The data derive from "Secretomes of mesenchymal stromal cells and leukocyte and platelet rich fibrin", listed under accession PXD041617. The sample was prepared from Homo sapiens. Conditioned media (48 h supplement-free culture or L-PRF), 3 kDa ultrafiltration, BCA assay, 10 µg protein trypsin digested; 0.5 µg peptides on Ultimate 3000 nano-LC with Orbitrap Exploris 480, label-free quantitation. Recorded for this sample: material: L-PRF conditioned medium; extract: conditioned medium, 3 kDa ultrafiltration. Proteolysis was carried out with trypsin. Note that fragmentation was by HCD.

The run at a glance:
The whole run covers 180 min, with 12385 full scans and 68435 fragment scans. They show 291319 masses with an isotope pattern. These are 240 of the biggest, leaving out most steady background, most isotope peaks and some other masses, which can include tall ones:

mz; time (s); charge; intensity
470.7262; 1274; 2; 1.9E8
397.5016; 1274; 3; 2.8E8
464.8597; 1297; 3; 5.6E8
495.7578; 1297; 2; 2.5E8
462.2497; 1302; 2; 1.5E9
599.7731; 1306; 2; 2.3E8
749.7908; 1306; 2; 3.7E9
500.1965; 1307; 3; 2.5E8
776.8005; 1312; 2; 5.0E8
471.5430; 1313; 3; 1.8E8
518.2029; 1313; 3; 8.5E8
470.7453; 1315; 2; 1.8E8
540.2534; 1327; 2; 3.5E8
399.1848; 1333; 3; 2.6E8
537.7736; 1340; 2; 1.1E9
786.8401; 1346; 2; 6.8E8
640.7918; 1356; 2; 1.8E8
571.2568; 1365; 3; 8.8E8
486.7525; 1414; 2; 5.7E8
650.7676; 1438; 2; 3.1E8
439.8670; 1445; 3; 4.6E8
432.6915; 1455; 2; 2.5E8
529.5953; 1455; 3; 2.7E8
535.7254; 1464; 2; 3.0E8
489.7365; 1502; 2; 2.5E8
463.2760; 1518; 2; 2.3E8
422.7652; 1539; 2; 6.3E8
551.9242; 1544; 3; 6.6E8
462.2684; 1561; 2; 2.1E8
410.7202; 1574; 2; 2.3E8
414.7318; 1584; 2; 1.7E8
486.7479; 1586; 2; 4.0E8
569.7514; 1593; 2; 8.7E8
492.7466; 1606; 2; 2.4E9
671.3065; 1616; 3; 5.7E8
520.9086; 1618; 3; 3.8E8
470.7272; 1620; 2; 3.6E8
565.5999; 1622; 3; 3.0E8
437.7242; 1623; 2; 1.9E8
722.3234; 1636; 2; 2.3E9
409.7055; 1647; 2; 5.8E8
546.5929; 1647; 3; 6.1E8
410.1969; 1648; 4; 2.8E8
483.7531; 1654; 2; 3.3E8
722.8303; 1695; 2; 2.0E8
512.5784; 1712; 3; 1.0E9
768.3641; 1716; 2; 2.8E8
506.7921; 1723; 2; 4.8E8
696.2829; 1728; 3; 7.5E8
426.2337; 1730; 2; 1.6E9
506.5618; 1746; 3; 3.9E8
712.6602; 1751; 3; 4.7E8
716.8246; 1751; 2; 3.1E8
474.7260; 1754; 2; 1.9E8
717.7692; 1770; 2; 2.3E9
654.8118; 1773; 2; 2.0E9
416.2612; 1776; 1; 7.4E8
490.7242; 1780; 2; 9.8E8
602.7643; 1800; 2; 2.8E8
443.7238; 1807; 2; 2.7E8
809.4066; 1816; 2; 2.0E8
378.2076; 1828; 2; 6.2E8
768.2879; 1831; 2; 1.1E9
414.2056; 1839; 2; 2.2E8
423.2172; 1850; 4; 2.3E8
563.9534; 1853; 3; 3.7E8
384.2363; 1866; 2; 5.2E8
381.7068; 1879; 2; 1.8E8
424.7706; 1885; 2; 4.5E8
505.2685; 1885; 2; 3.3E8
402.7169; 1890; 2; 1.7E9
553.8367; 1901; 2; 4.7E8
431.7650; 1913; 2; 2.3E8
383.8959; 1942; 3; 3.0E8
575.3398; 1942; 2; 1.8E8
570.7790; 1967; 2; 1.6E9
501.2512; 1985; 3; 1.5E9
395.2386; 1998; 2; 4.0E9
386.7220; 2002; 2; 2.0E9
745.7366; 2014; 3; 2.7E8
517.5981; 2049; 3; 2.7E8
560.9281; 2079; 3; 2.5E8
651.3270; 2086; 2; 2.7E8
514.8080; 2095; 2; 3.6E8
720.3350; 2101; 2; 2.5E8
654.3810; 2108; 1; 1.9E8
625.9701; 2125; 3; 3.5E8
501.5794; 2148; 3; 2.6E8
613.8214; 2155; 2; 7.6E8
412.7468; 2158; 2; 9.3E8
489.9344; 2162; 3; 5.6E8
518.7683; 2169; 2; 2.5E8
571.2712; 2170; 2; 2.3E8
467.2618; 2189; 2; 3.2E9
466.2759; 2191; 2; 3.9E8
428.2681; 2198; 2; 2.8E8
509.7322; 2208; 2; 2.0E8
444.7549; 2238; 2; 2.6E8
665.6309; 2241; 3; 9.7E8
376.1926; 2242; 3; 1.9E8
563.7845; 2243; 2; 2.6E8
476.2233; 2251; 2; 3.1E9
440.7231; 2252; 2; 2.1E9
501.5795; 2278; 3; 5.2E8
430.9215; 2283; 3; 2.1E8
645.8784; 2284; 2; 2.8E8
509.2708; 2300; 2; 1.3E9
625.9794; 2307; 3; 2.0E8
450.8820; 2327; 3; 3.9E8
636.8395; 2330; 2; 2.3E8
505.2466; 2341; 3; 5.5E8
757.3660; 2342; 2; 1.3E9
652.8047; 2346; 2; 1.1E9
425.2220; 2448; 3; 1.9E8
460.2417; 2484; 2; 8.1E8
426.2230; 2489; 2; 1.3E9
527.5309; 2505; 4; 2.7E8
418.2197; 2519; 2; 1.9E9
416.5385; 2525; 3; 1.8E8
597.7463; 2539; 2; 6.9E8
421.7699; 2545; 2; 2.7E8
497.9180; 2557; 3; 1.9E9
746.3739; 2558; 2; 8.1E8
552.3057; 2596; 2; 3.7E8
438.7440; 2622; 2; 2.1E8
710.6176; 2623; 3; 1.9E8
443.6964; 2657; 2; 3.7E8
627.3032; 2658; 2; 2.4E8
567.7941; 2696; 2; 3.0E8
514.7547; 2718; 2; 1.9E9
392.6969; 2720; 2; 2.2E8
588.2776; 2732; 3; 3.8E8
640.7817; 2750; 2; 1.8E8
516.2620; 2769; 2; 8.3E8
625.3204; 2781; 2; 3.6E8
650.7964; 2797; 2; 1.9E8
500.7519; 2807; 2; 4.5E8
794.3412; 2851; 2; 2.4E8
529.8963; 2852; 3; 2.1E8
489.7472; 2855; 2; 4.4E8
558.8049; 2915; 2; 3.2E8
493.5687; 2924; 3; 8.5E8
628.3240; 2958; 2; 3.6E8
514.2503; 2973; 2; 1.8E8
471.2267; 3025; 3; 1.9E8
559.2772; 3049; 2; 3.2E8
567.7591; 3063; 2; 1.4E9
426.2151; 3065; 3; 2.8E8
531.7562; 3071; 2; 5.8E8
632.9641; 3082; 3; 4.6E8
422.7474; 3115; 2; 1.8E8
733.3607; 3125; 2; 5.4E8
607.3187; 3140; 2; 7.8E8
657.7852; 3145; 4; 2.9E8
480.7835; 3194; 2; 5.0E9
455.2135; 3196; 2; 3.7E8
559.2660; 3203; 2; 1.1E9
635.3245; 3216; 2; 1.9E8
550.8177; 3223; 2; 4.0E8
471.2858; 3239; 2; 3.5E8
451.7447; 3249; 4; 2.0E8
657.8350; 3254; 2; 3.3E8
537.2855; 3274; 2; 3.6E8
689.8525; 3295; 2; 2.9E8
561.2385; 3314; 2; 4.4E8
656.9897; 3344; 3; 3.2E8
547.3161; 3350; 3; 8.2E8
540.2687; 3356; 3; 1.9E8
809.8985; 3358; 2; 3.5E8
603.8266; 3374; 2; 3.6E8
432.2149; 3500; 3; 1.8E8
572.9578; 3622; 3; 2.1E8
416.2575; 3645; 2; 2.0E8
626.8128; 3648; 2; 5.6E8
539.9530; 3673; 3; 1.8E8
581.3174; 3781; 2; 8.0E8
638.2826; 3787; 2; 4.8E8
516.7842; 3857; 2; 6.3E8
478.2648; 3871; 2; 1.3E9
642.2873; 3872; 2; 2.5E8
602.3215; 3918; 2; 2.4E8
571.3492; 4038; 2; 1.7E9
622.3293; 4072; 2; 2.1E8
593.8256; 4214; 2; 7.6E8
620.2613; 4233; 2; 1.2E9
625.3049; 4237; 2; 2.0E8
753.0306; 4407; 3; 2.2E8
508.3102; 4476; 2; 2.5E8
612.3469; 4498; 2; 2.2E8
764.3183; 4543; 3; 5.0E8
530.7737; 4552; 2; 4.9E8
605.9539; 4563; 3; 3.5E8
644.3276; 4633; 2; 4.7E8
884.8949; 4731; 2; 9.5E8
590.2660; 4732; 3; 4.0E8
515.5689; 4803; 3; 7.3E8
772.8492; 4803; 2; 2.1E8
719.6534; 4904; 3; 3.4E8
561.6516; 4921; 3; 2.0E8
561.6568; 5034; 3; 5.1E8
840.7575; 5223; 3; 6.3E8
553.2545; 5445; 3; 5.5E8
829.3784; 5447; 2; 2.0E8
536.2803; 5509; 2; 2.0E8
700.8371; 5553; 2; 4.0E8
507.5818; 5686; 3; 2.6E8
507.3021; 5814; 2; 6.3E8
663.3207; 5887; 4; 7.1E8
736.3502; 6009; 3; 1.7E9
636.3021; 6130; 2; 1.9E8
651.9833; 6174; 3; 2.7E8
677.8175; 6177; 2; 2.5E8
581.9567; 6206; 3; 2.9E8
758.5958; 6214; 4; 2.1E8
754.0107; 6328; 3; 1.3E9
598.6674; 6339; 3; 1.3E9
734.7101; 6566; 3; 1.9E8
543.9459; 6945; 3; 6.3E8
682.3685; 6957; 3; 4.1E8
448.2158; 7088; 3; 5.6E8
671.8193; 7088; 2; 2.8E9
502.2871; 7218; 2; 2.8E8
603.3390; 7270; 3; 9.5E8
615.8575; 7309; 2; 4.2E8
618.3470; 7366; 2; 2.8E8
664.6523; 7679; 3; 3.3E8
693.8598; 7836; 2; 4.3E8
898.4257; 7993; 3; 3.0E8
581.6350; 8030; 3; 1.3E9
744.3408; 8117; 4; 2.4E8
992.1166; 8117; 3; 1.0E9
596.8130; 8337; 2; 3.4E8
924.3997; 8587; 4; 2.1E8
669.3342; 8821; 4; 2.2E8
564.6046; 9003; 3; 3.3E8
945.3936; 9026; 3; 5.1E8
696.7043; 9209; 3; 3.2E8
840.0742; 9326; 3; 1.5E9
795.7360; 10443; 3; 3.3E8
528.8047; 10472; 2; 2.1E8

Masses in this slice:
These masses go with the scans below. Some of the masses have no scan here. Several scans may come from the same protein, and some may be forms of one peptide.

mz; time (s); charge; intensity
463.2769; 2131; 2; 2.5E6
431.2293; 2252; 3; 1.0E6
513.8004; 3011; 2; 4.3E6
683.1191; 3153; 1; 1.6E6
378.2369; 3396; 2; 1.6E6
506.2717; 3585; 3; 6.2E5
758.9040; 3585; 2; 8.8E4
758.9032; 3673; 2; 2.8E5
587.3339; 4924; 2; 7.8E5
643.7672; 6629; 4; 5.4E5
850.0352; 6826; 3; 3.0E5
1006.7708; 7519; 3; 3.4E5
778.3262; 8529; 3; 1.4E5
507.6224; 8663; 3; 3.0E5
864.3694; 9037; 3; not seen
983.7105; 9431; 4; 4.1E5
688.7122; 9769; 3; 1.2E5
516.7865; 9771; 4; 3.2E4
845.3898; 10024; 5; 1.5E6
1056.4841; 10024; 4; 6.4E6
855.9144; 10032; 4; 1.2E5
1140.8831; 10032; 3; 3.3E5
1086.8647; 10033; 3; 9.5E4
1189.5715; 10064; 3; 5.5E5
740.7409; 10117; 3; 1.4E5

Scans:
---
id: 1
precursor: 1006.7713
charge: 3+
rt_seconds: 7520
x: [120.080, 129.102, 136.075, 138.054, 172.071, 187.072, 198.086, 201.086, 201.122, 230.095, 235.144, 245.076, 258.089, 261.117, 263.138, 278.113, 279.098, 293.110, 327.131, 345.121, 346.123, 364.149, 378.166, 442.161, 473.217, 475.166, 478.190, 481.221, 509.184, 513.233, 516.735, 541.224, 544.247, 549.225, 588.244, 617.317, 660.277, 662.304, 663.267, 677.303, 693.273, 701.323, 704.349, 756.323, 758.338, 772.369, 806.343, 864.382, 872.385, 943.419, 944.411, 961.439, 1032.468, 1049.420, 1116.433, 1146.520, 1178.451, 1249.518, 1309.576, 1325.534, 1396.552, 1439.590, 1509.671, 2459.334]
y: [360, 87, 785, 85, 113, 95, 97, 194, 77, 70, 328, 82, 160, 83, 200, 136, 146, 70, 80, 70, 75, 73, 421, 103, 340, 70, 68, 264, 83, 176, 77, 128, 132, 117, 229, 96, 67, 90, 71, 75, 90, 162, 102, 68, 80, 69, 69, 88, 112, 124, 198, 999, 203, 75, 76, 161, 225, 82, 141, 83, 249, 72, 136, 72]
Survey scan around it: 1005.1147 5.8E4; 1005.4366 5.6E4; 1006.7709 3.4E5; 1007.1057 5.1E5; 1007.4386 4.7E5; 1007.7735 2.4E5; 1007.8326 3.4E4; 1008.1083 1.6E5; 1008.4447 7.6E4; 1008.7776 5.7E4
Fragment annotation: {"y3+ +GNA": 261.117, "y6+ +KDL": 617.317, "y7+ +S": 704.349, "y8+ +C(+57.02)": 864.382, "y9+ +P": 961.439, "y9++": 481.221, "y10+ +A": 1032.468, "y10++": 516.735, "y11+ +N": 1146.520, "y12+ +Y": 1309.576, "b2+ +VY": 263.138, "b3+ +D": 378.166, "b4+ +Y": 541.224, "b8+": 1049.420, "b9+ +E": 1178.451, "b10+ +F": 1325.534, "b11+ +A": 1396.552, "b12+ +I": 1509.671, "y2-NH3+": 187.072, "y9-H2O+": 943.419, "y9-NH3+": 944.411, "a2+": 235.144, "a4+": 513.233, "int GN": 172.071, "int AE": 201.086, "int PC(+57.02)-CO": 230.095, "int DE": 245.076, "int PC(+57.02)": 258.089, "int YN": 278.113, "int YD": 279.098, "int YE": 293.110, "int YY": 327.131, "int PC(+57.02)S": 345.121, "int ETD": 346.123, "int AEY": 364.149, "int YDY": 442.161, "int PC(+57.02)SK": 473.217, "int ETDE": 475.166, "int AEYN": 478.190, "int YETD": 509.184, "int PC(+57.02)SKD": 588.244, "int PC(+57.02)SKDL": 701.323, "Imm-F": 120.080, "Imm-Y": 136.075}
Best match: VYDYYETDEFAIAEYNAPC(+57.02)SKDLGNA
Certainty: 99%
Protein: Alpha-2-macroglobulin (A2M, P01023)

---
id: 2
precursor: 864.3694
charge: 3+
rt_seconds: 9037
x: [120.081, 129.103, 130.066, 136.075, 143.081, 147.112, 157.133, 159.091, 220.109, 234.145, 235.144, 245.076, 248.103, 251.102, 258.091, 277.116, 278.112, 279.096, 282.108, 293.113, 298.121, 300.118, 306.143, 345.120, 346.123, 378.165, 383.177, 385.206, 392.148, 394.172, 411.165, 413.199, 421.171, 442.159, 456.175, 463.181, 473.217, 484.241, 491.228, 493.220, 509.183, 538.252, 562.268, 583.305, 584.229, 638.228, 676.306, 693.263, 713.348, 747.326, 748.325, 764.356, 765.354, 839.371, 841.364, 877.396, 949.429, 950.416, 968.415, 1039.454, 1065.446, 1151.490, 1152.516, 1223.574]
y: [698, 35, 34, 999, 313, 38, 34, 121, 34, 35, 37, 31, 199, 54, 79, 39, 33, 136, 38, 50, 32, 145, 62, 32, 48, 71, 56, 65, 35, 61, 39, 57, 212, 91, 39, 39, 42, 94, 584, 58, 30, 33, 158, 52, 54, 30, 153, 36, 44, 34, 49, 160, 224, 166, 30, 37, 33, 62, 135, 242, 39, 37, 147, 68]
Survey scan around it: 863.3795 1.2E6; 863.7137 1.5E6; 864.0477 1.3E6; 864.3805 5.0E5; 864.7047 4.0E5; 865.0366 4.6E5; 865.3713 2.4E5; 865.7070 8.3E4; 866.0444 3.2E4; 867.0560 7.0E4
Fragment annotation: {"y1+ +K": 147.112, "y2+ +S": 234.145, "y3+ +C(+57.02)": 394.172, "y4+ +P": 491.228, "y5+ +A": 562.268, "y6+ +N": 676.306, "y7+ +Y": 839.371, "y8+ +E": 968.415, "y9+ +A": 1039.454, "y10+ +I": 1152.516, "y11+ +A": 1223.574, "b1+ +(+43.01)-V": 143.081, "b2+ +Y": 306.143, "b3+ +D": 421.171, "b4+ +Y": 584.229, "y1-H2O+": 129.103, "y4-H2O+": 473.217, "y8-H2O+": 950.416, "int DE": 245.076, "int YD-CO": 251.102, "int PC(+57.02)": 258.091, "int EF": 277.116, "int YN": 278.112, "int YD": 279.096, "int YE": 293.113, "int PC(+57.02)S": 345.120, "int ETD": 346.123, "int AIAE": 385.206, "int YDY": 442.159, "int YYE": 456.175, "int DEFA": 463.181, "Imm-F": 120.081, "Imm-Y": 136.075}
Best match: (+43.01)-VYDYYETDEFAIAEYNAPC(+57.02)SK
Certainty: 85%
Other contenders: anything else [15%]
Protein: Alpha-2-macroglobulin (A2M, P01023)

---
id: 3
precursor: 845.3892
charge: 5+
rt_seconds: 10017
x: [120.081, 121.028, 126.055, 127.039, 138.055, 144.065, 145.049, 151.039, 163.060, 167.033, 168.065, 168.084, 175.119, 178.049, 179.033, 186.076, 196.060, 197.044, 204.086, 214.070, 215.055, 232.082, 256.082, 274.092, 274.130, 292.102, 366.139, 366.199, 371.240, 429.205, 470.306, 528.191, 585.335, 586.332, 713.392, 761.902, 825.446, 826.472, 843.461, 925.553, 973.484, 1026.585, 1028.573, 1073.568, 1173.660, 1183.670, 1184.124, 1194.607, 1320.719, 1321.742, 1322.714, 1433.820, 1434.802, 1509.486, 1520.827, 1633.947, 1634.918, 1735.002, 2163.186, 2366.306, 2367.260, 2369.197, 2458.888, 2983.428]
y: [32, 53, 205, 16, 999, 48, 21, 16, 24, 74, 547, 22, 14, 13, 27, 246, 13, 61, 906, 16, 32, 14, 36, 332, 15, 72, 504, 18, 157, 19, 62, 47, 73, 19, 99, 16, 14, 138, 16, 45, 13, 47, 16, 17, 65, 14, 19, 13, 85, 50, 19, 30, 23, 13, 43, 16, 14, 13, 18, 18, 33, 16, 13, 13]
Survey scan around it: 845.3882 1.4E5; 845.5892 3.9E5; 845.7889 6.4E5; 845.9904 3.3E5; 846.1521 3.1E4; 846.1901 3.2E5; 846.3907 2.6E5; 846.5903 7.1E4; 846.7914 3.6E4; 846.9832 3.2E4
Fragment annotation: {"y1+ +R": 175.119, "y3+ +PV": 371.240, "y4+ +V": 470.306, "y5+ +D": 585.335, "y6+ +Q": 713.392, "y7+ +L": 826.472, "y8+ +V": 925.553, "y9+ +T": 1026.585, "y10+ +F": 1173.660, "y11+ +F": 1320.719, "y12+ +L": 1433.820, "y13+ +S": 1520.827, "y14+ +L": 1633.947, "y15+ +T": 1735.002, "b4+": 429.205, "b8+": 843.461, "b8-H2O+": 825.446, "b9-NH3+": 973.484, "HexNAc fragment oxonium": 138.055, "HexNAc fragment oxonium": 144.065, "HexNAc-2H2O oxonium": 168.065, "HexNAc-H2O oxonium": 186.076, "HexNAc oxonium": 204.086, "NeuAc-H2O oxonium": 274.092, "NeuAc oxonium": 292.102, "HexHexNAc oxonium": 366.139, "Hex2HexNAc oxonium": 528.191, "Y0+": 2163.186, "Y1+": 2366.306, "Imm-F": 120.081}
Best match: VSNQTLSLFFTVLQDVPVR, glycosylated (about 2060 Da of glycan, composition uncertain)
Certainty: 90%
Protein: Alpha-2-macroglobulin (A2M, P01023)

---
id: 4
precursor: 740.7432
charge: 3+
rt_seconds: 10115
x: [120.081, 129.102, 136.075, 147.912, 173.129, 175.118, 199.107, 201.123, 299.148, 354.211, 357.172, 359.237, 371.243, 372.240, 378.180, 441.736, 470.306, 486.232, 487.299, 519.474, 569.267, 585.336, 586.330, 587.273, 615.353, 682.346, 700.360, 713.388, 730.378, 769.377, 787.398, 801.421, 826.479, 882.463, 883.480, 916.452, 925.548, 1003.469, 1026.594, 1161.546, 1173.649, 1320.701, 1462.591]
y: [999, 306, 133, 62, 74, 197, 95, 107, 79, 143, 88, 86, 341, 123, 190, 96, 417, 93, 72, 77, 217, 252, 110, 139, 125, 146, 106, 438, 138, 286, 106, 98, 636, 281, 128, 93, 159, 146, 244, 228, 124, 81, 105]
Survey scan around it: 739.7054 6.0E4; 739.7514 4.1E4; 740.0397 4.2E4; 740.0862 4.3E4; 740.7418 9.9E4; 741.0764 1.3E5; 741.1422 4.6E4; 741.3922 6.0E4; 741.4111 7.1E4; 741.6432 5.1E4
Fragment annotation: {"y1+ +R": 175.118, "y3+ +PV": 371.243, "y4+ +V": 470.306, "y5+ +D": 585.336, "y6+ +Q": 713.388, "y7+ +L": 826.479, "y8+ +V": 925.548, "y9+ +T": 1026.594, "y10+ +F": 1173.649, "b4+": 486.232, "b5+ +T": 587.273, "b6+ +L": 700.360, "b7+ +S": 787.398, "y3-NH3+": 354.211, "b5-H2O+": 569.267, "b6-H2O+": 682.346, "b7-H2O+": 769.377, "b8-H2O+": 882.463, "a1+": 129.102, "int LS-CO": 173.129, "int LS": 201.123, "Imm-F": 120.081}
Best match: (+57.02)-VSNQTLSLFFTVLQDVPVR
Certainty: 35%
Other contenders: anything else [65%]
Protein: Alpha-2-macroglobulin (A2M, P01023), if the peptide is right

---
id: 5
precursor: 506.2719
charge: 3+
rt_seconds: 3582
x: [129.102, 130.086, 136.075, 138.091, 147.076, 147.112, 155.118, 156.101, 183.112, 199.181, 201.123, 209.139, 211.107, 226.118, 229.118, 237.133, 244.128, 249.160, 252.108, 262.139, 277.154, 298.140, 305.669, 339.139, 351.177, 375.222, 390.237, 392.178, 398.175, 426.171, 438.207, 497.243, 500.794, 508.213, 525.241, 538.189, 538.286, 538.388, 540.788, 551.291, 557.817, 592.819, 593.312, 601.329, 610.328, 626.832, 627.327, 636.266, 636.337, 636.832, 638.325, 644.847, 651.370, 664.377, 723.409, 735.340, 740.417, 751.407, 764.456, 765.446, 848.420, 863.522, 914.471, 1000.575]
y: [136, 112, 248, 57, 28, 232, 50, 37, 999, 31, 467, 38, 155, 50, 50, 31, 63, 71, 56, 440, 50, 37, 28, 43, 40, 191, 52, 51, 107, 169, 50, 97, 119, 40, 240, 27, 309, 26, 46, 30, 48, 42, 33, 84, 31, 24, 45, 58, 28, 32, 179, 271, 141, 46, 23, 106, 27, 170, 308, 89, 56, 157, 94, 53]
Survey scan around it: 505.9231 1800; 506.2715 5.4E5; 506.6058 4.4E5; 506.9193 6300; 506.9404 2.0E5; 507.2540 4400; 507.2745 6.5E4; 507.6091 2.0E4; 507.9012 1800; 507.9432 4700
Fragment annotation: {"y1+ +K": 147.112, "y2+ +D": 262.139, "y3+ +L": 375.222, "y4+ +Y": 538.286, "y5+ +I": 651.370, "y6+ +L": 764.456, "y7+ +V": 863.522, "y8+ +H": 1000.575, "y8++": 500.794, "y9++ +N": 557.817, "y10++ +S": 601.329, "y11++ +S": 644.847, "b2+ +EV": 229.118, "y1-H2O+": 129.102, "y1-NH3+": 130.086, "y2-H2O+": 244.128, "y10-NH3++": 592.819, "y11-NH3++": 636.337, "b2-H2O+": 211.107, "b3-H2O+": 298.140, "b6-H2O+": 636.266, "b7-H2O+": 735.340, "b8-H2O+": 848.420, "a2+": 201.123, "int HV-CO": 209.139, "int HV": 237.133, "int IY-CO": 249.160, "int NH": 252.108, "int IY": 277.154, "int SNH": 339.139, "int NHV": 351.177, "int LIY": 390.237, "int YLD": 392.178, "int SSNH": 426.171, "int SNHV": 438.207, "Imm-Y": 136.075}
Best match: EVSSNHVLIYLDK
Certainty: 99%
Protein: Alpha-2-macroglobulin (A2M, P01023)

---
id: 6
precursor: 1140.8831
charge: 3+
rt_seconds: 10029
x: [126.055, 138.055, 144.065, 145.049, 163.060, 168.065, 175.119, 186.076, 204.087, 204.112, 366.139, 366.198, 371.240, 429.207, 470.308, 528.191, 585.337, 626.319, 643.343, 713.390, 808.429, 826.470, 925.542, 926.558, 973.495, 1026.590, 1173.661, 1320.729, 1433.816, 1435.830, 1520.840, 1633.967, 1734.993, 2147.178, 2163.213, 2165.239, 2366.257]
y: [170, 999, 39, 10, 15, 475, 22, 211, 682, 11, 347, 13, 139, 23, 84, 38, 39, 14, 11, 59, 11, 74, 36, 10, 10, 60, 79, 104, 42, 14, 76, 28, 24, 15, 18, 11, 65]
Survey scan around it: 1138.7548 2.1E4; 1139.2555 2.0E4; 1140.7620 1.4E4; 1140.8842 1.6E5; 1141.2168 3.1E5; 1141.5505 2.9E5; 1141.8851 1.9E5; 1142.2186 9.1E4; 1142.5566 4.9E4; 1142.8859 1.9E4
Fragment annotation: {"y1+ +R": 175.119, "y3+ +PV": 371.240, "y4+ +V": 470.308, "y5+ +D": 585.337, "y6+ +Q": 713.390, "y7+ +L": 826.470, "y8+ +V": 925.542, "y9+ +T": 1026.590, "y10+ +F": 1173.661, "y11+ +F": 1320.729, "y12+ +L": 1433.816, "y13+ +S": 1520.840, "y15+ +TL": 1734.993, "b4+": 429.207, "b6+ +TL": 643.343, "b6-NH3+": 626.319, "b9-NH3+": 973.495, "HexNAc fragment oxonium": 138.055, "HexNAc fragment oxonium": 144.065, "HexNAc-2H2O oxonium": 168.065, "HexNAc-H2O oxonium": 186.076, "HexNAc oxonium": 204.087, "HexHexNAc oxonium": 366.139, "Hex2HexNAc oxonium": 528.191, "Y0+": 2163.213, "Y1+": 2366.257}
Best match: VSN(+1257.45)QTLSLFFTVLQDVPVR
Certainty: 90%
Protein: Alpha-2-macroglobulin (A2M, P01023)

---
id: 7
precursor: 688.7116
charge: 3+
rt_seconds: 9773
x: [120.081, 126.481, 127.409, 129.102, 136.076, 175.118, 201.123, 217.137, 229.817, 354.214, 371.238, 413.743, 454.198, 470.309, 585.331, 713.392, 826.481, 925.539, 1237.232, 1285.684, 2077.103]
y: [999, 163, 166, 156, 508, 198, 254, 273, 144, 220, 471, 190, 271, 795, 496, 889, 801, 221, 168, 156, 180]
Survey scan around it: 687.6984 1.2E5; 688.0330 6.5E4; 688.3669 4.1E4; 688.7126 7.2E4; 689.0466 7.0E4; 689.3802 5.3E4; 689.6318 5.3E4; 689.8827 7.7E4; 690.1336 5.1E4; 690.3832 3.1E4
Fragment annotation: {"y1+ +R": 175.118, "y3+ +PV": 371.238, "y4+ +V": 470.309, "y5+ +D": 585.331, "y6+ +Q": 713.392, "y7+ +L": 826.481, "y7++": 413.743, "y8+ +V": 925.539, "y3-NH3+": 354.214, "int LS": 201.123, "Imm-F": 120.081}
Best match: SNQTLSLFFTVLQDVPVR
Certainty: 90%
Protein: Alpha-2-macroglobulin (A2M, P01023)

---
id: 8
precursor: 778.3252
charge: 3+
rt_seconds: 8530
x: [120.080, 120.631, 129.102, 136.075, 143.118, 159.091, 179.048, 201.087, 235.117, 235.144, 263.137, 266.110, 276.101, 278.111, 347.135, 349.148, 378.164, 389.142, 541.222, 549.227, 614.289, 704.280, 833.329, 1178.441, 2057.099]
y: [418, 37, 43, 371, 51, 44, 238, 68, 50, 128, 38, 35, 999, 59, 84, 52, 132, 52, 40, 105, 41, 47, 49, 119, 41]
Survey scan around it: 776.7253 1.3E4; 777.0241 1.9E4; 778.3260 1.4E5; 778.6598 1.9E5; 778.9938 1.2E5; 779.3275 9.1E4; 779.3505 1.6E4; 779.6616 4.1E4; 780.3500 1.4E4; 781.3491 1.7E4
Compared with scan 1, the neutral mass is about 685.34 Da lighter. The peaks in common include scan 1's b2+, b3+, b4+ and b9+. Shifted by that mass: that scan's y8+ to 179.048 (y1+ here), y9+ to 276.101 (y2+ here), y10+ to 347.135 (y3+ here).
Fragment annotation: {"y1+ +C(+57.02)": 179.048, "y2+ +P": 276.101, "y3+ +A": 347.135, "b2+ +VY": 263.137, "b3+ +D": 378.164, "b4+ +Y": 541.222, "b5+ +Y": 704.280, "b6+ +E": 833.329, "b9+ +TDE": 1178.441, "a2+": 235.144, "int AE": 201.087, "int YN": 278.111, "int YNA": 349.148, "Imm-F": 120.080, "Imm-Y": 136.075}
Best match: VYDYYETDEFAIAEYNAPC(+57.02)
Certainty: 99%
Protein: Alpha-2-macroglobulin (A2M, P01023)

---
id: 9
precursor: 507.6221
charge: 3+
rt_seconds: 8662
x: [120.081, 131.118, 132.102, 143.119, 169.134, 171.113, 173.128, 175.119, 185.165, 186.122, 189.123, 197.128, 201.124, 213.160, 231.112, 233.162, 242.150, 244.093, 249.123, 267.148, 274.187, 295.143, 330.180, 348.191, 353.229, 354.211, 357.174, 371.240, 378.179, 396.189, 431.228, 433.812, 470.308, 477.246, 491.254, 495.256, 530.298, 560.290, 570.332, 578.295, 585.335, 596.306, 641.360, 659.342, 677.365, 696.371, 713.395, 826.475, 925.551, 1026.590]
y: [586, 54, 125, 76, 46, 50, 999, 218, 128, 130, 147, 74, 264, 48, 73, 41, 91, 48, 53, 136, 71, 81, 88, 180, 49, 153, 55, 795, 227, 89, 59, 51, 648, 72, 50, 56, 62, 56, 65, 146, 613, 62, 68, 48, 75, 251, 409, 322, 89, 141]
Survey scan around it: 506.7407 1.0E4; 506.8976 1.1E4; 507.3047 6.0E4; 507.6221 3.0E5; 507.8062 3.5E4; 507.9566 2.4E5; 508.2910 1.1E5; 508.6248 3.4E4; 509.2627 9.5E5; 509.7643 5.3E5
Compared with scan 7, this peptide measures about 543.27 Da lighter. The peaks in common include scan 7's y1+, y3+, y4+, y5+, y6+, y7+ and y8+.
Fragment annotation: {"y1+ +R": 175.119, "y2+ +V": 274.187, "y3+ +P": 371.240, "y3++": 186.122, "y4+ +V": 470.308, "y5+ +D": 585.335, "y6+ +Q": 713.395, "y7+ +L": 826.475, "y8+ +V": 925.551, "y9+ +T": 1026.590, "b2+ +SL": 201.124, "b3+ +F": 348.191, "b4+ +F": 495.256, "b5+ +T": 596.306, "y3-H2O+": 353.229, "y3-NH3+": 354.211, "y6-NH3+": 696.371, "b3-H2O+": 330.180, "b4-H2O+": 477.246, "b5-H2O+": 578.295, "b6-H2O+": 677.365, "a2+": 173.128, "int VP-CO": 169.134, "int VL-CO": 185.165, "int VP": 197.128, "int VL": 213.160, "int FT-H2O": 231.112, "int LQ": 242.150, "int QD": 244.093, "int FT": 249.123, "int FF-CO": 267.148, "int FF": 295.143, "int LQD": 357.174, "int FFT-H2O": 378.179, "int FFT": 396.189, "Imm-F": 120.081}
Best match: SLFFTVLQDVPVR
Certainty: 99%
Protein: Alpha-2-macroglobulin (A2M, P01023)

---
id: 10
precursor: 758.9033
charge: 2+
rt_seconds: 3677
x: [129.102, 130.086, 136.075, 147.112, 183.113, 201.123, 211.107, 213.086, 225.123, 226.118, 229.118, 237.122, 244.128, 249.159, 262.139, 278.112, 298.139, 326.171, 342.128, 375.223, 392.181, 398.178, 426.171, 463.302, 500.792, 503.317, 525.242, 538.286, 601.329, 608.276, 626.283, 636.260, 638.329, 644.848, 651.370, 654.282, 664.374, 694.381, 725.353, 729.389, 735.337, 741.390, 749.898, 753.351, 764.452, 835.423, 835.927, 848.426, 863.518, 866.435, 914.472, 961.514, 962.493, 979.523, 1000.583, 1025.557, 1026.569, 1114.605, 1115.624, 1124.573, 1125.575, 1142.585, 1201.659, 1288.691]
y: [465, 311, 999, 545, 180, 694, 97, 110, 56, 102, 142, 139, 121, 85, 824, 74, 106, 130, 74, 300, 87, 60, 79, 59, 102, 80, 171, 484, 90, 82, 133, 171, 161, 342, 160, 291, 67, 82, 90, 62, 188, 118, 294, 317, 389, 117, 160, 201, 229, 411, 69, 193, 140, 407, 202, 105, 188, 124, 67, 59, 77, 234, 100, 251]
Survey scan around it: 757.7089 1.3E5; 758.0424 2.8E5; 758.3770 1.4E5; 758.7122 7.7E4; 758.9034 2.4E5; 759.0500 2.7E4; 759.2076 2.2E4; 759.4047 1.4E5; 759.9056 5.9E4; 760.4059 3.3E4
Same neutral mass as scan 5, in a different charge state, but 2 min later. The peaks in common include scan 5's y4+, y5+, y6+, y7+, y8+, y8++, y10++ and y11++.
Fragment annotation: {"y1+ +K": 147.112, "y2+ +D": 262.139, "y3+ +L": 375.223, "y4+ +Y": 538.286, "y5+ +I": 651.370, "y6+ +L": 764.452, "y7+ +V": 863.518, "y8+ +H": 1000.583, "y8++": 500.792, "y10+ +SN": 1201.659, "y10++": 601.329, "y11+ +S": 1288.691, "y11++": 644.848, "y12++ +V": 694.381, "b2+ +EV": 229.118, "b6+": 654.282, "b7+ +V": 753.351, "b8+ +L": 866.435, "b9+ +I": 979.523, "b10+ +Y": 1142.585, "y1-H2O+": 129.102, "y1-NH3+": 130.086, "y2-H2O+": 244.128, "b2-H2O+": 211.107, "b3-H2O+": 298.139, "b7-H2O+": 735.337, "b8-H2O+": 848.426, "b9-H2O+": 961.514, "b9-NH3+": 962.493, "b10-H2O+": 1124.573, "a2+": 201.123, "a7+": 725.353, "precursor-H2O++": 749.898, "int YLD": 392.181, "int SSNH": 426.171, "int HVLI": 463.302, "Imm-Y": 136.075, "b10-H2O+ isotope": 1125.575}
Best match: EVSSNHVLIYLDK
Certainty: 99%
Protein: Alpha-2-macroglobulin (A2M, P01023)

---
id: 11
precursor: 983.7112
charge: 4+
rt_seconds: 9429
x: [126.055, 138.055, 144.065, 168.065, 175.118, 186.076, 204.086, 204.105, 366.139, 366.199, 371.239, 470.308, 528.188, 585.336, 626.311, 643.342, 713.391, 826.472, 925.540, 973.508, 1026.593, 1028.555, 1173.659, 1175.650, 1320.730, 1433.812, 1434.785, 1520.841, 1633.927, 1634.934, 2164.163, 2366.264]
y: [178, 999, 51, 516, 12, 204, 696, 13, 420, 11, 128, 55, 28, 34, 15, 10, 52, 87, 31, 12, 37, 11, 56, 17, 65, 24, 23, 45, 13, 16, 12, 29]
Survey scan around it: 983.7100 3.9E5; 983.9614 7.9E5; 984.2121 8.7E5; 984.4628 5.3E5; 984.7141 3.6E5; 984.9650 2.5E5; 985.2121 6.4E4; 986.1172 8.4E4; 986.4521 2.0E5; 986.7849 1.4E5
Fragment annotation: no assignments
Best match: unassigned

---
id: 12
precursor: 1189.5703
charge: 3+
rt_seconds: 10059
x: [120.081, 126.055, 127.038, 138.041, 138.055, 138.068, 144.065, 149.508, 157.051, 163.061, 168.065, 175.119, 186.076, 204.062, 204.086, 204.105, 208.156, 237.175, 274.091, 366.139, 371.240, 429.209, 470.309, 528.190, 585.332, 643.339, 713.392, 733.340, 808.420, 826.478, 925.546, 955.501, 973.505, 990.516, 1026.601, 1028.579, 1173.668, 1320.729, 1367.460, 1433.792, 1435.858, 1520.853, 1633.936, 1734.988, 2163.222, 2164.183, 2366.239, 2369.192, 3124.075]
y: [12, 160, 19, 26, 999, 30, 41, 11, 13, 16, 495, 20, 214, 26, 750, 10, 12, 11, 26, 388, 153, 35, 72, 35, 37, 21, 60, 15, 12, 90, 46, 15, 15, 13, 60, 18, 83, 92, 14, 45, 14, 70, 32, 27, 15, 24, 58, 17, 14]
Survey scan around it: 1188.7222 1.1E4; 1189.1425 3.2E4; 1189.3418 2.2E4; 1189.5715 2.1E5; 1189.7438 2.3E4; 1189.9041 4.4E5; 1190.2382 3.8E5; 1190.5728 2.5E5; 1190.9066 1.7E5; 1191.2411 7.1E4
Fragment annotation: no assignments
Best match: unassigned

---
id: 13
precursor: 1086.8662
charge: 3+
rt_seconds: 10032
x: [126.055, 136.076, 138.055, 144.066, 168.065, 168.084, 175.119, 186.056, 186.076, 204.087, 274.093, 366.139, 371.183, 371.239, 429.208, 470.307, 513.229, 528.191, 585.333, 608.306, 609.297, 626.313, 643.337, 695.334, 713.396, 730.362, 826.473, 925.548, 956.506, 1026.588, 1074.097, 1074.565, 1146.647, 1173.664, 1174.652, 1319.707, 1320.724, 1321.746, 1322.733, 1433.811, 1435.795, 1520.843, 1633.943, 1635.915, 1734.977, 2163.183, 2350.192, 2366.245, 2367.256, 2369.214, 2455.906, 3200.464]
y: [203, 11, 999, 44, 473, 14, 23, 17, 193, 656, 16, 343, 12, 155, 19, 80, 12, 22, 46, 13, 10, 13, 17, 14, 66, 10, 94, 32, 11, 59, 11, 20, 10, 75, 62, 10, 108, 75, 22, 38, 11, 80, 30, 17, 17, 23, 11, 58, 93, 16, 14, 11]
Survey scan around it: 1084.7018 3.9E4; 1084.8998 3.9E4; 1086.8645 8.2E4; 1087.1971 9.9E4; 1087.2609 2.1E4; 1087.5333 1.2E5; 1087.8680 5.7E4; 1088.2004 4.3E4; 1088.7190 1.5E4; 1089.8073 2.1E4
Fragment annotation: {"y1+ +R": 175.119, "y3+ +PV": 371.239, "y4+ +V": 470.307, "y5+ +D": 585.333, "y6+ +Q": 713.396, "y7+ +L": 826.473, "y8+ +V": 925.548, "y9+ +T": 1026.588, "y10+ +F": 1173.664, "y11+ +F": 1320.724, "y12+ +L": 1433.811, "y13+ +S": 1520.843, "y14+ +L": 1633.943, "y15+ +T": 1734.977, "b4+": 429.208, "b6+ +TL": 643.337, "b7+ +S": 730.362, "b5-NH3+": 513.229, "b6-NH3+": 626.313, "b12-H2O+": 1319.707, "HexNAc fragment oxonium": 138.055, "HexNAc fragment oxonium": 144.066, "HexNAc-2H2O oxonium": 168.065, "HexNAc-H2O oxonium": 186.076, "HexNAc oxonium": 204.087, "HexHexNAc oxonium": 366.139, "Hex2HexNAc oxonium": 528.191, "Y0+": 2163.183, "Y1+": 2366.245, "Y1+ isotope": 2367.256}
Best match: VSN(+1095.40)QTLSLFFTVLQDVPVR
Certainty: 90%
Protein: Alpha-2-macroglobulin (A2M, P01023)

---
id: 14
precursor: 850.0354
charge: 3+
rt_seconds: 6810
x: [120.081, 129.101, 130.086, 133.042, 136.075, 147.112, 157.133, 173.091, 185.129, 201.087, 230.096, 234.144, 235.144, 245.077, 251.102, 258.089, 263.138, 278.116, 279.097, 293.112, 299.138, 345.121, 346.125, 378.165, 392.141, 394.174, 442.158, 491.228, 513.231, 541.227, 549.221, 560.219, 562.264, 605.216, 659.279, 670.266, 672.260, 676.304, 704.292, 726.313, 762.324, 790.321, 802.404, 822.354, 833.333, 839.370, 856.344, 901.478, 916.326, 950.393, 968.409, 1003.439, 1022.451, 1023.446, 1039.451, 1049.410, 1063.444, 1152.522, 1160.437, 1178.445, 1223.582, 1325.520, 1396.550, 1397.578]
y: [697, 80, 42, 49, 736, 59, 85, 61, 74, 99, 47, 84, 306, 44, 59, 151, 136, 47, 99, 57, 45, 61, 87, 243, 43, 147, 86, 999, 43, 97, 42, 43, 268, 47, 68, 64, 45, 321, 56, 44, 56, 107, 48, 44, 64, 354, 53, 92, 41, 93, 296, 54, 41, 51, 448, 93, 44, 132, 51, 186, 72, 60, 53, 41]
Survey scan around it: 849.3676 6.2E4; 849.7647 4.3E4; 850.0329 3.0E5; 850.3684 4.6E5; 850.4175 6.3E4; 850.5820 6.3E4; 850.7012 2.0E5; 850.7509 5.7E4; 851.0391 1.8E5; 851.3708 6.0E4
Against scan 2, the neutral mass is about 43.00 Da lighter. Shared peaks include scan 2's y4+, y5+, y6+, y7+, y8+, y9+, y10+ and y11+. Moved by the same mass: scan 2's b2+ to 263.138, b3+ to 378.165, b4+ to 541.227.
Fragment annotation: {"y1+ +K": 147.112, "y2+ +S": 234.144, "y3+ +C(+57.02)": 394.174, "y4+ +P": 491.228, "y5+ +A": 562.264, "y6+ +N": 676.304, "y7+ +Y": 839.370, "y8+ +E": 968.409, "y9+ +A": 1039.451, "y10+ +I": 1152.522, "y11+ +A": 1223.582, "b2+ +VY": 263.138, "b3+ +D": 378.165, "b4+ +Y": 541.227, "b5+ +Y": 704.292, "b6+ +E": 833.333, "b8+ +TD": 1049.410, "b9+ +E": 1178.445, "b10+ +F": 1325.520, "b11+ +A": 1396.550, "y1-H2O+": 129.101, "y1-NH3+": 130.086, "y6-NH3+": 659.279, "y7-NH3+": 822.354, "y8-H2O+": 950.393, "b9-H2O+": 1160.437, "a2+": 235.144, "a4+": 513.231, "int AI-CO": 157.133, "int AE-CO": 173.091, "int AI": 185.129, "int AE": 201.087, "int PC(+57.02)-CO": 230.096, "int DE": 245.077, "int YD-CO": 251.102, "int PC(+57.02)": 258.089, "int YD": 279.097, "int YE": 293.112, "int PC(+57.02)S": 345.121, "int ETD": 346.125, "int YDY": 442.158, "Imm-F": 120.081, "Imm-C(cam)": 133.042, "Imm-Y": 136.075}
Best match: VYDYYETDEFAIAEYNAPC(+57.02)SK
Certainty: 99%
Protein: Alpha-2-macroglobulin (A2M, P01023)

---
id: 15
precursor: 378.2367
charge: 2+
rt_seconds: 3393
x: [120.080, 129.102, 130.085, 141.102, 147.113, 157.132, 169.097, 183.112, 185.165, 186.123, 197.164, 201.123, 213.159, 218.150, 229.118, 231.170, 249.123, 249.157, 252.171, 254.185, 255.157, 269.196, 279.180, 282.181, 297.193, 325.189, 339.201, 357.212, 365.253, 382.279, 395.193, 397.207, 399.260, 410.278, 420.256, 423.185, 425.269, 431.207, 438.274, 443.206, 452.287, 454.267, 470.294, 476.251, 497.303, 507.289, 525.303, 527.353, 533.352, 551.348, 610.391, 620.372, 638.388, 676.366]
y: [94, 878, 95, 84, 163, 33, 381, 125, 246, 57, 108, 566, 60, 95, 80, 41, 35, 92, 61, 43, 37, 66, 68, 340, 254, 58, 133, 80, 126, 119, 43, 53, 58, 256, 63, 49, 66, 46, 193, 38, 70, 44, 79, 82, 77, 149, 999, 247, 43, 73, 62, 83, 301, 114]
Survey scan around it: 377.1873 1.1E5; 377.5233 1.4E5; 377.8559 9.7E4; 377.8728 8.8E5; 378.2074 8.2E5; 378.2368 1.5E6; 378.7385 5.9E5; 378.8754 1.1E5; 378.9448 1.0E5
Fragment annotation: {"y2+ +IV": 231.170, "y4+ +PA": 399.260, "y5+ +K": 527.353, "b2+ +DL": 229.118, "b3+ +K": 357.212, "b4+ +P": 454.267, "b5+ +A": 525.303, "b6+ +I": 638.388, "y2-H2O+": 213.159, "b3-H2O+": 339.201, "b5-H2O+": 507.289, "b6-H2O+": 620.372, "a2+": 201.123, "a6+": 610.391, "int PAI": 282.181, "int KPA": 297.193, "int LKPA": 410.278}
Best match: DLKPAIV
Certainty: 95%
Protein: Alpha-2-macroglobulin (A2M, P01023) (or a close relative)

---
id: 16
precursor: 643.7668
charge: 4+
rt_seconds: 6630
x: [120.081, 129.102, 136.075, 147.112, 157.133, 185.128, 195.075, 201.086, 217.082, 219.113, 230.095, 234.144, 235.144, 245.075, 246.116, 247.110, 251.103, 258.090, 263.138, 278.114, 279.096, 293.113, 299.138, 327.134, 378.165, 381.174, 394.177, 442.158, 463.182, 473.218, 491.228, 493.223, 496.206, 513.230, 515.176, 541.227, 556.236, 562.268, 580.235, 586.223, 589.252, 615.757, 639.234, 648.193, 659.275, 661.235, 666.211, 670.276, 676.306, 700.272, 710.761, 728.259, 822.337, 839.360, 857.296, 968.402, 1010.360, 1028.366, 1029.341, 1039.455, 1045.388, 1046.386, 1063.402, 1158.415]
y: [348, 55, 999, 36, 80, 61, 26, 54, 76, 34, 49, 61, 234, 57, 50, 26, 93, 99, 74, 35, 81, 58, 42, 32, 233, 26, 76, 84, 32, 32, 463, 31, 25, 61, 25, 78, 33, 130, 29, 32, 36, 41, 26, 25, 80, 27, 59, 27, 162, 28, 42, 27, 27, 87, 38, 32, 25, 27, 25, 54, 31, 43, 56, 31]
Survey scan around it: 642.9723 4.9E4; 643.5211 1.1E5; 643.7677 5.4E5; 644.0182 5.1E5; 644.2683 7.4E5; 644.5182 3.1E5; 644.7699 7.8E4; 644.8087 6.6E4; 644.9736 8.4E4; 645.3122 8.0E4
Fragment annotation: no assignments
Best match: unidentified

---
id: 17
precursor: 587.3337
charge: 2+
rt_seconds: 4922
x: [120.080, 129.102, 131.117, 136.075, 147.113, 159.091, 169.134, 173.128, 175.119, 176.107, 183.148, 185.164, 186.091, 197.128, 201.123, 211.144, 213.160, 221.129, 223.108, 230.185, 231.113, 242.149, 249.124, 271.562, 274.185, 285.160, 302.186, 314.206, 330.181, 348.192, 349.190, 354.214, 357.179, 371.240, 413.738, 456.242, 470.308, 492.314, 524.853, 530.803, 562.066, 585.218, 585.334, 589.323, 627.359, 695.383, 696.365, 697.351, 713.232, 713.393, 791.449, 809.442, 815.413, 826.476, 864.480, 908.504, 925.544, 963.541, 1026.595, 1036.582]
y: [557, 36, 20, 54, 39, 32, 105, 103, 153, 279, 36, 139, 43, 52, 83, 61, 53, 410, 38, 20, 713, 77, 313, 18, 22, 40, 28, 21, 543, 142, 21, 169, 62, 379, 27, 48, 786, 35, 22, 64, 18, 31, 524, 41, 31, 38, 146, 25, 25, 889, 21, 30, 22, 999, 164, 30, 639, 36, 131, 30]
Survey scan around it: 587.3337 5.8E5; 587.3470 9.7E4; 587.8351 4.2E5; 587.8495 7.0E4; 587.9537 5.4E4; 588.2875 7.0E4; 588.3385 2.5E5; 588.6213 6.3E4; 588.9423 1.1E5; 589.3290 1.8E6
Against scan 9, this peptide measures about 347.19 Da lighter. Recurring here: scan 9's y2+, y3+, y4+, y5+, y6+, y7+, y8+ and y9+.
Fragment annotation: {"y1+ +R": 175.119, "y2+ +V": 274.185, "y3+ +P": 371.240, "y4+ +V": 470.308, "y5+ +D": 585.334, "y6+ +Q": 713.393, "y7+ +L": 826.476, "y7++": 413.738, "y8+ +V": 925.544, "y9+ +T": 1026.595, "b2+ +FT": 249.124, "b3+ +V": 348.192, "y3-NH3+": 354.214, "y6-H2O+": 695.383, "y6-NH3+": 696.365, "b2-H2O+": 231.113, "b3-H2O+": 330.181, "a2+": 221.129, "int VP-CO": 169.134, "int TV-CO": 173.128, "int VL-CO": 185.164, "int VP": 197.128, "int TV": 201.123, "int VL": 213.160, "int LQ": 242.149, "int TVL": 314.206, "int LQD": 357.179, "int VLQD": 456.242, "Imm-F": 120.080}
Best match: FTVLQDVPVR
Certainty: 99%
Protein: Alpha-2-macroglobulin (A2M, P01023)

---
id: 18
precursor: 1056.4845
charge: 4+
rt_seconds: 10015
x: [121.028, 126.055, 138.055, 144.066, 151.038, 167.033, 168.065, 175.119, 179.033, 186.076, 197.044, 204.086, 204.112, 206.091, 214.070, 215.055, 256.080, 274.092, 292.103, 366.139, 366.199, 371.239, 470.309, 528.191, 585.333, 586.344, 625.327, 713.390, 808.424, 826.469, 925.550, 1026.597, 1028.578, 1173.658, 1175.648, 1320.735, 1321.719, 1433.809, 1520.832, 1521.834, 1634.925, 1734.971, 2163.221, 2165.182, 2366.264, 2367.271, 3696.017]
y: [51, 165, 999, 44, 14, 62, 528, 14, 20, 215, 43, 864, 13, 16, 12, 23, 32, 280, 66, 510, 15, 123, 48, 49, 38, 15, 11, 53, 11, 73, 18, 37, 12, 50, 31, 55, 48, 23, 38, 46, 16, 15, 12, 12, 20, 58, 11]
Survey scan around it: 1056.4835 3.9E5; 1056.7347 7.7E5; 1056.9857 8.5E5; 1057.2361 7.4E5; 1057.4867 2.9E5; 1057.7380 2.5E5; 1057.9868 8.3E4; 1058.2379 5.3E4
Fragment annotation: {"y1+ +R": 175.119, "y3+ +PV": 371.239, "y4+ +V": 470.309, "y5+ +D": 585.333, "y6+ +Q": 713.390, "y7+ +L": 826.469, "y8+ +V": 925.550, "y9+ +T": 1026.597, "y10+ +F": 1173.658, "y11+ +F": 1320.735, "y12+ +L": 1433.809, "y13+ +S": 1520.832, "y15+ +TL": 1734.971, "b6-H2O+": 625.327, "HexNAc fragment oxonium": 138.055, "HexNAc fragment oxonium": 144.066, "HexNAc-2H2O oxonium": 168.065, "HexNAc-H2O oxonium": 186.076, "HexNAc oxonium": 204.086, "NeuAc-H2O oxonium": 274.092, "NeuAc oxonium": 292.103, "HexHexNAc oxonium": 366.139, "Hex2HexNAc oxonium": 528.191, "Y0+": 2163.221, "Y1+": 2366.264, "y13+ isotope": 1521.834}
Best match: VSNQTLSLFFTVLQDVPVR with an N-glycan of about 2060 Da, composition not settled
Certainty: 90%
Protein: Alpha-2-macroglobulin (A2M, P01023)

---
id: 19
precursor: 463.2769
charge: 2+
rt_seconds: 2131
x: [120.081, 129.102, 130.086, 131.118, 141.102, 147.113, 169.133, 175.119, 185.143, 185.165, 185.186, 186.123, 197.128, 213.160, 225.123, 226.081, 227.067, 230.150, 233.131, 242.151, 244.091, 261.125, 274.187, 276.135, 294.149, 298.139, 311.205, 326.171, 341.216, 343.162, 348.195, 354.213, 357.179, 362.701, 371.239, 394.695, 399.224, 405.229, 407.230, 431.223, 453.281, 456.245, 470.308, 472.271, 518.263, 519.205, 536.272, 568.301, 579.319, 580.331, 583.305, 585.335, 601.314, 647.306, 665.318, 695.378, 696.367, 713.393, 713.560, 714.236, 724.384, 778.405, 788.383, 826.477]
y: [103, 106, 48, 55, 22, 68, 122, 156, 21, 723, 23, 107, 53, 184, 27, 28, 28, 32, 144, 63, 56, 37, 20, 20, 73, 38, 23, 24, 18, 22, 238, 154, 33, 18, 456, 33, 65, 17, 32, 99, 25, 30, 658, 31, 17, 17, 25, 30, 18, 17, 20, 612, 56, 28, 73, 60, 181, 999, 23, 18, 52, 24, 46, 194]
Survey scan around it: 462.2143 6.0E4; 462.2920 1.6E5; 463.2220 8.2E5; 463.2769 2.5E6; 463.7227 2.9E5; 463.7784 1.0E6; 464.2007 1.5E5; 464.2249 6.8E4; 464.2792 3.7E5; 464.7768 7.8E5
Compared with scan 17, the neutral mass is about 248.11 Da lighter. Shared peaks include scan 17's y1+, y2+, y3+, y4+, y5+, y6+ and y7+.
Fragment annotation: {"y1+ +R": 175.119, "y2+ +V": 274.187, "y3+ +P": 371.239, "y4+ +V": 470.308, "y5+ +D": 585.335, "y6+ +Q": 713.393, "y7+ +L": 826.477, "b2+ +VL": 213.160, "b3+ +Q": 341.216, "b4+ +D": 456.245, "y3-NH3+": 354.213, "y4-NH3+": 453.281, "y6-H2O+": 695.378, "y6-NH3+": 696.367, "y6-H2O++": 348.195, "y7-NH3++": 405.229, "a2+": 185.165, "int VP-CO": 169.133, "int VP": 197.128, "int LQ": 242.151, "int QD": 244.091, "int QDV": 343.162, "int LQD": 357.179}
Best match: VLQDVPVR
Certainty: 99%
Protein: Alpha-2-macroglobulin (A2M, P01023)

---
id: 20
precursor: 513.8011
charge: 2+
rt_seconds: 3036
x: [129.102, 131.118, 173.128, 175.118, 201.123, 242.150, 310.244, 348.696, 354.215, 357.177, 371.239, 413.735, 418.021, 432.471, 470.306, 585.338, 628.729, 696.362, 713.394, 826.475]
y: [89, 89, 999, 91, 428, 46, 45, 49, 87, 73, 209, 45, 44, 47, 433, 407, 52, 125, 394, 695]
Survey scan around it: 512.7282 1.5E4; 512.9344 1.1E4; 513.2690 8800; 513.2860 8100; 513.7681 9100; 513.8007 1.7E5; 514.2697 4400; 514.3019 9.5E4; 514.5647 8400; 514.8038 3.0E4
Relative to scan 19, the neutral mass is about 101.05 Da heavier. Shared peaks include that scan's y1+, y3+, y4+, y5+, y6+ and y7+.
Fragment annotation: {"y1+ +R": 175.118, "y3+ +PV": 371.239, "y4+ +V": 470.306, "y5+ +D": 585.338, "y6+ +Q": 713.394, "y7+ +L": 826.475, "y7++": 413.735, "b2+ +TV": 201.123, "y3-NH3+": 354.215, "y6-NH3+": 696.362, "a2+": 173.128, "int LQ": 242.150, "int LQD": 357.177}
Best match: TVLQDVPVR
Certainty: 99%
Protein: Alpha-2-macroglobulin (A2M, P01023)

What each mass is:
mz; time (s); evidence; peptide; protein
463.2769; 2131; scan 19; VLQDVPVR; A2M
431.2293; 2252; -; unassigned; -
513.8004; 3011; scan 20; TVLQDVPVR; A2M
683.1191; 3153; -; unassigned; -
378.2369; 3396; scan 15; DLKPAIV; A2M (or a close relative)
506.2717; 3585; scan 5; EVSSNHVLIYLDK; A2M
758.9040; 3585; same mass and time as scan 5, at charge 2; EVSSNHVLIYLDK; A2M
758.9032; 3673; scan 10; EVSSNHVLIYLDK; A2M
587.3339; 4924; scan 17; FTVLQDVPVR; A2M
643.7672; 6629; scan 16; unassigned; -
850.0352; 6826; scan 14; VYDYYETDEFAIAEYNAPC(+57.02)SK; A2M
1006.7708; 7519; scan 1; VYDYYETDEFAIAEYNAPC(+57.02)SKDLGNA; A2M
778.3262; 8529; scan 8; VYDYYETDEFAIAEYNAPC(+57.02); A2M
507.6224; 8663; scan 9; SLFFTVLQDVPVR; A2M
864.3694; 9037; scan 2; (+43.01)-VYDYYETDEFAIAEYNAPC(+57.02)SK; A2M
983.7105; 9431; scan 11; unassigned; -
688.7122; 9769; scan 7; SNQTLSLFFTVLQDVPVR; A2M
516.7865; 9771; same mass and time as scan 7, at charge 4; SNQTLSLFFTVLQDVPVR; A2M
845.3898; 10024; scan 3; VSNQTLSLFFTVLQDVPVR with an N-glycan of about 2060 Da, composition not settled; A2M
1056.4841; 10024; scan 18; VSNQTLSLFFTVLQDVPVR with an N-glycan of about 2060 Da, composition not settled; A2M
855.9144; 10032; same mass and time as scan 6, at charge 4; VSN(+1257.45)QTLSLFFTVLQDVPVR; A2M
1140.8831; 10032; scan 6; VSN(+1257.45)QTLSLFFTVLQDVPVR; A2M
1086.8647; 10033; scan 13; VSN(+1095.40)QTLSLFFTVLQDVPVR; A2M
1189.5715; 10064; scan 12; unassigned; -
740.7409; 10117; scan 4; (+57.02)-VSNQTLSLFFTVLQDVPVR (only a guess); A2M, if the peptide is right

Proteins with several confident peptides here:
- Scans 1, 2, 3, 5, 6, 7, 8, 9, 10, 13, 14, 15, 17, 18, 19 and 20: 11 peptides of Alpha-2-macroglobulin (A2M, P01023). These scans cover residues 1409-1447 and 1449-1474 of its 1474 residues. 1 of the peptides could also come from a close relative. Scan 4 may belong here too.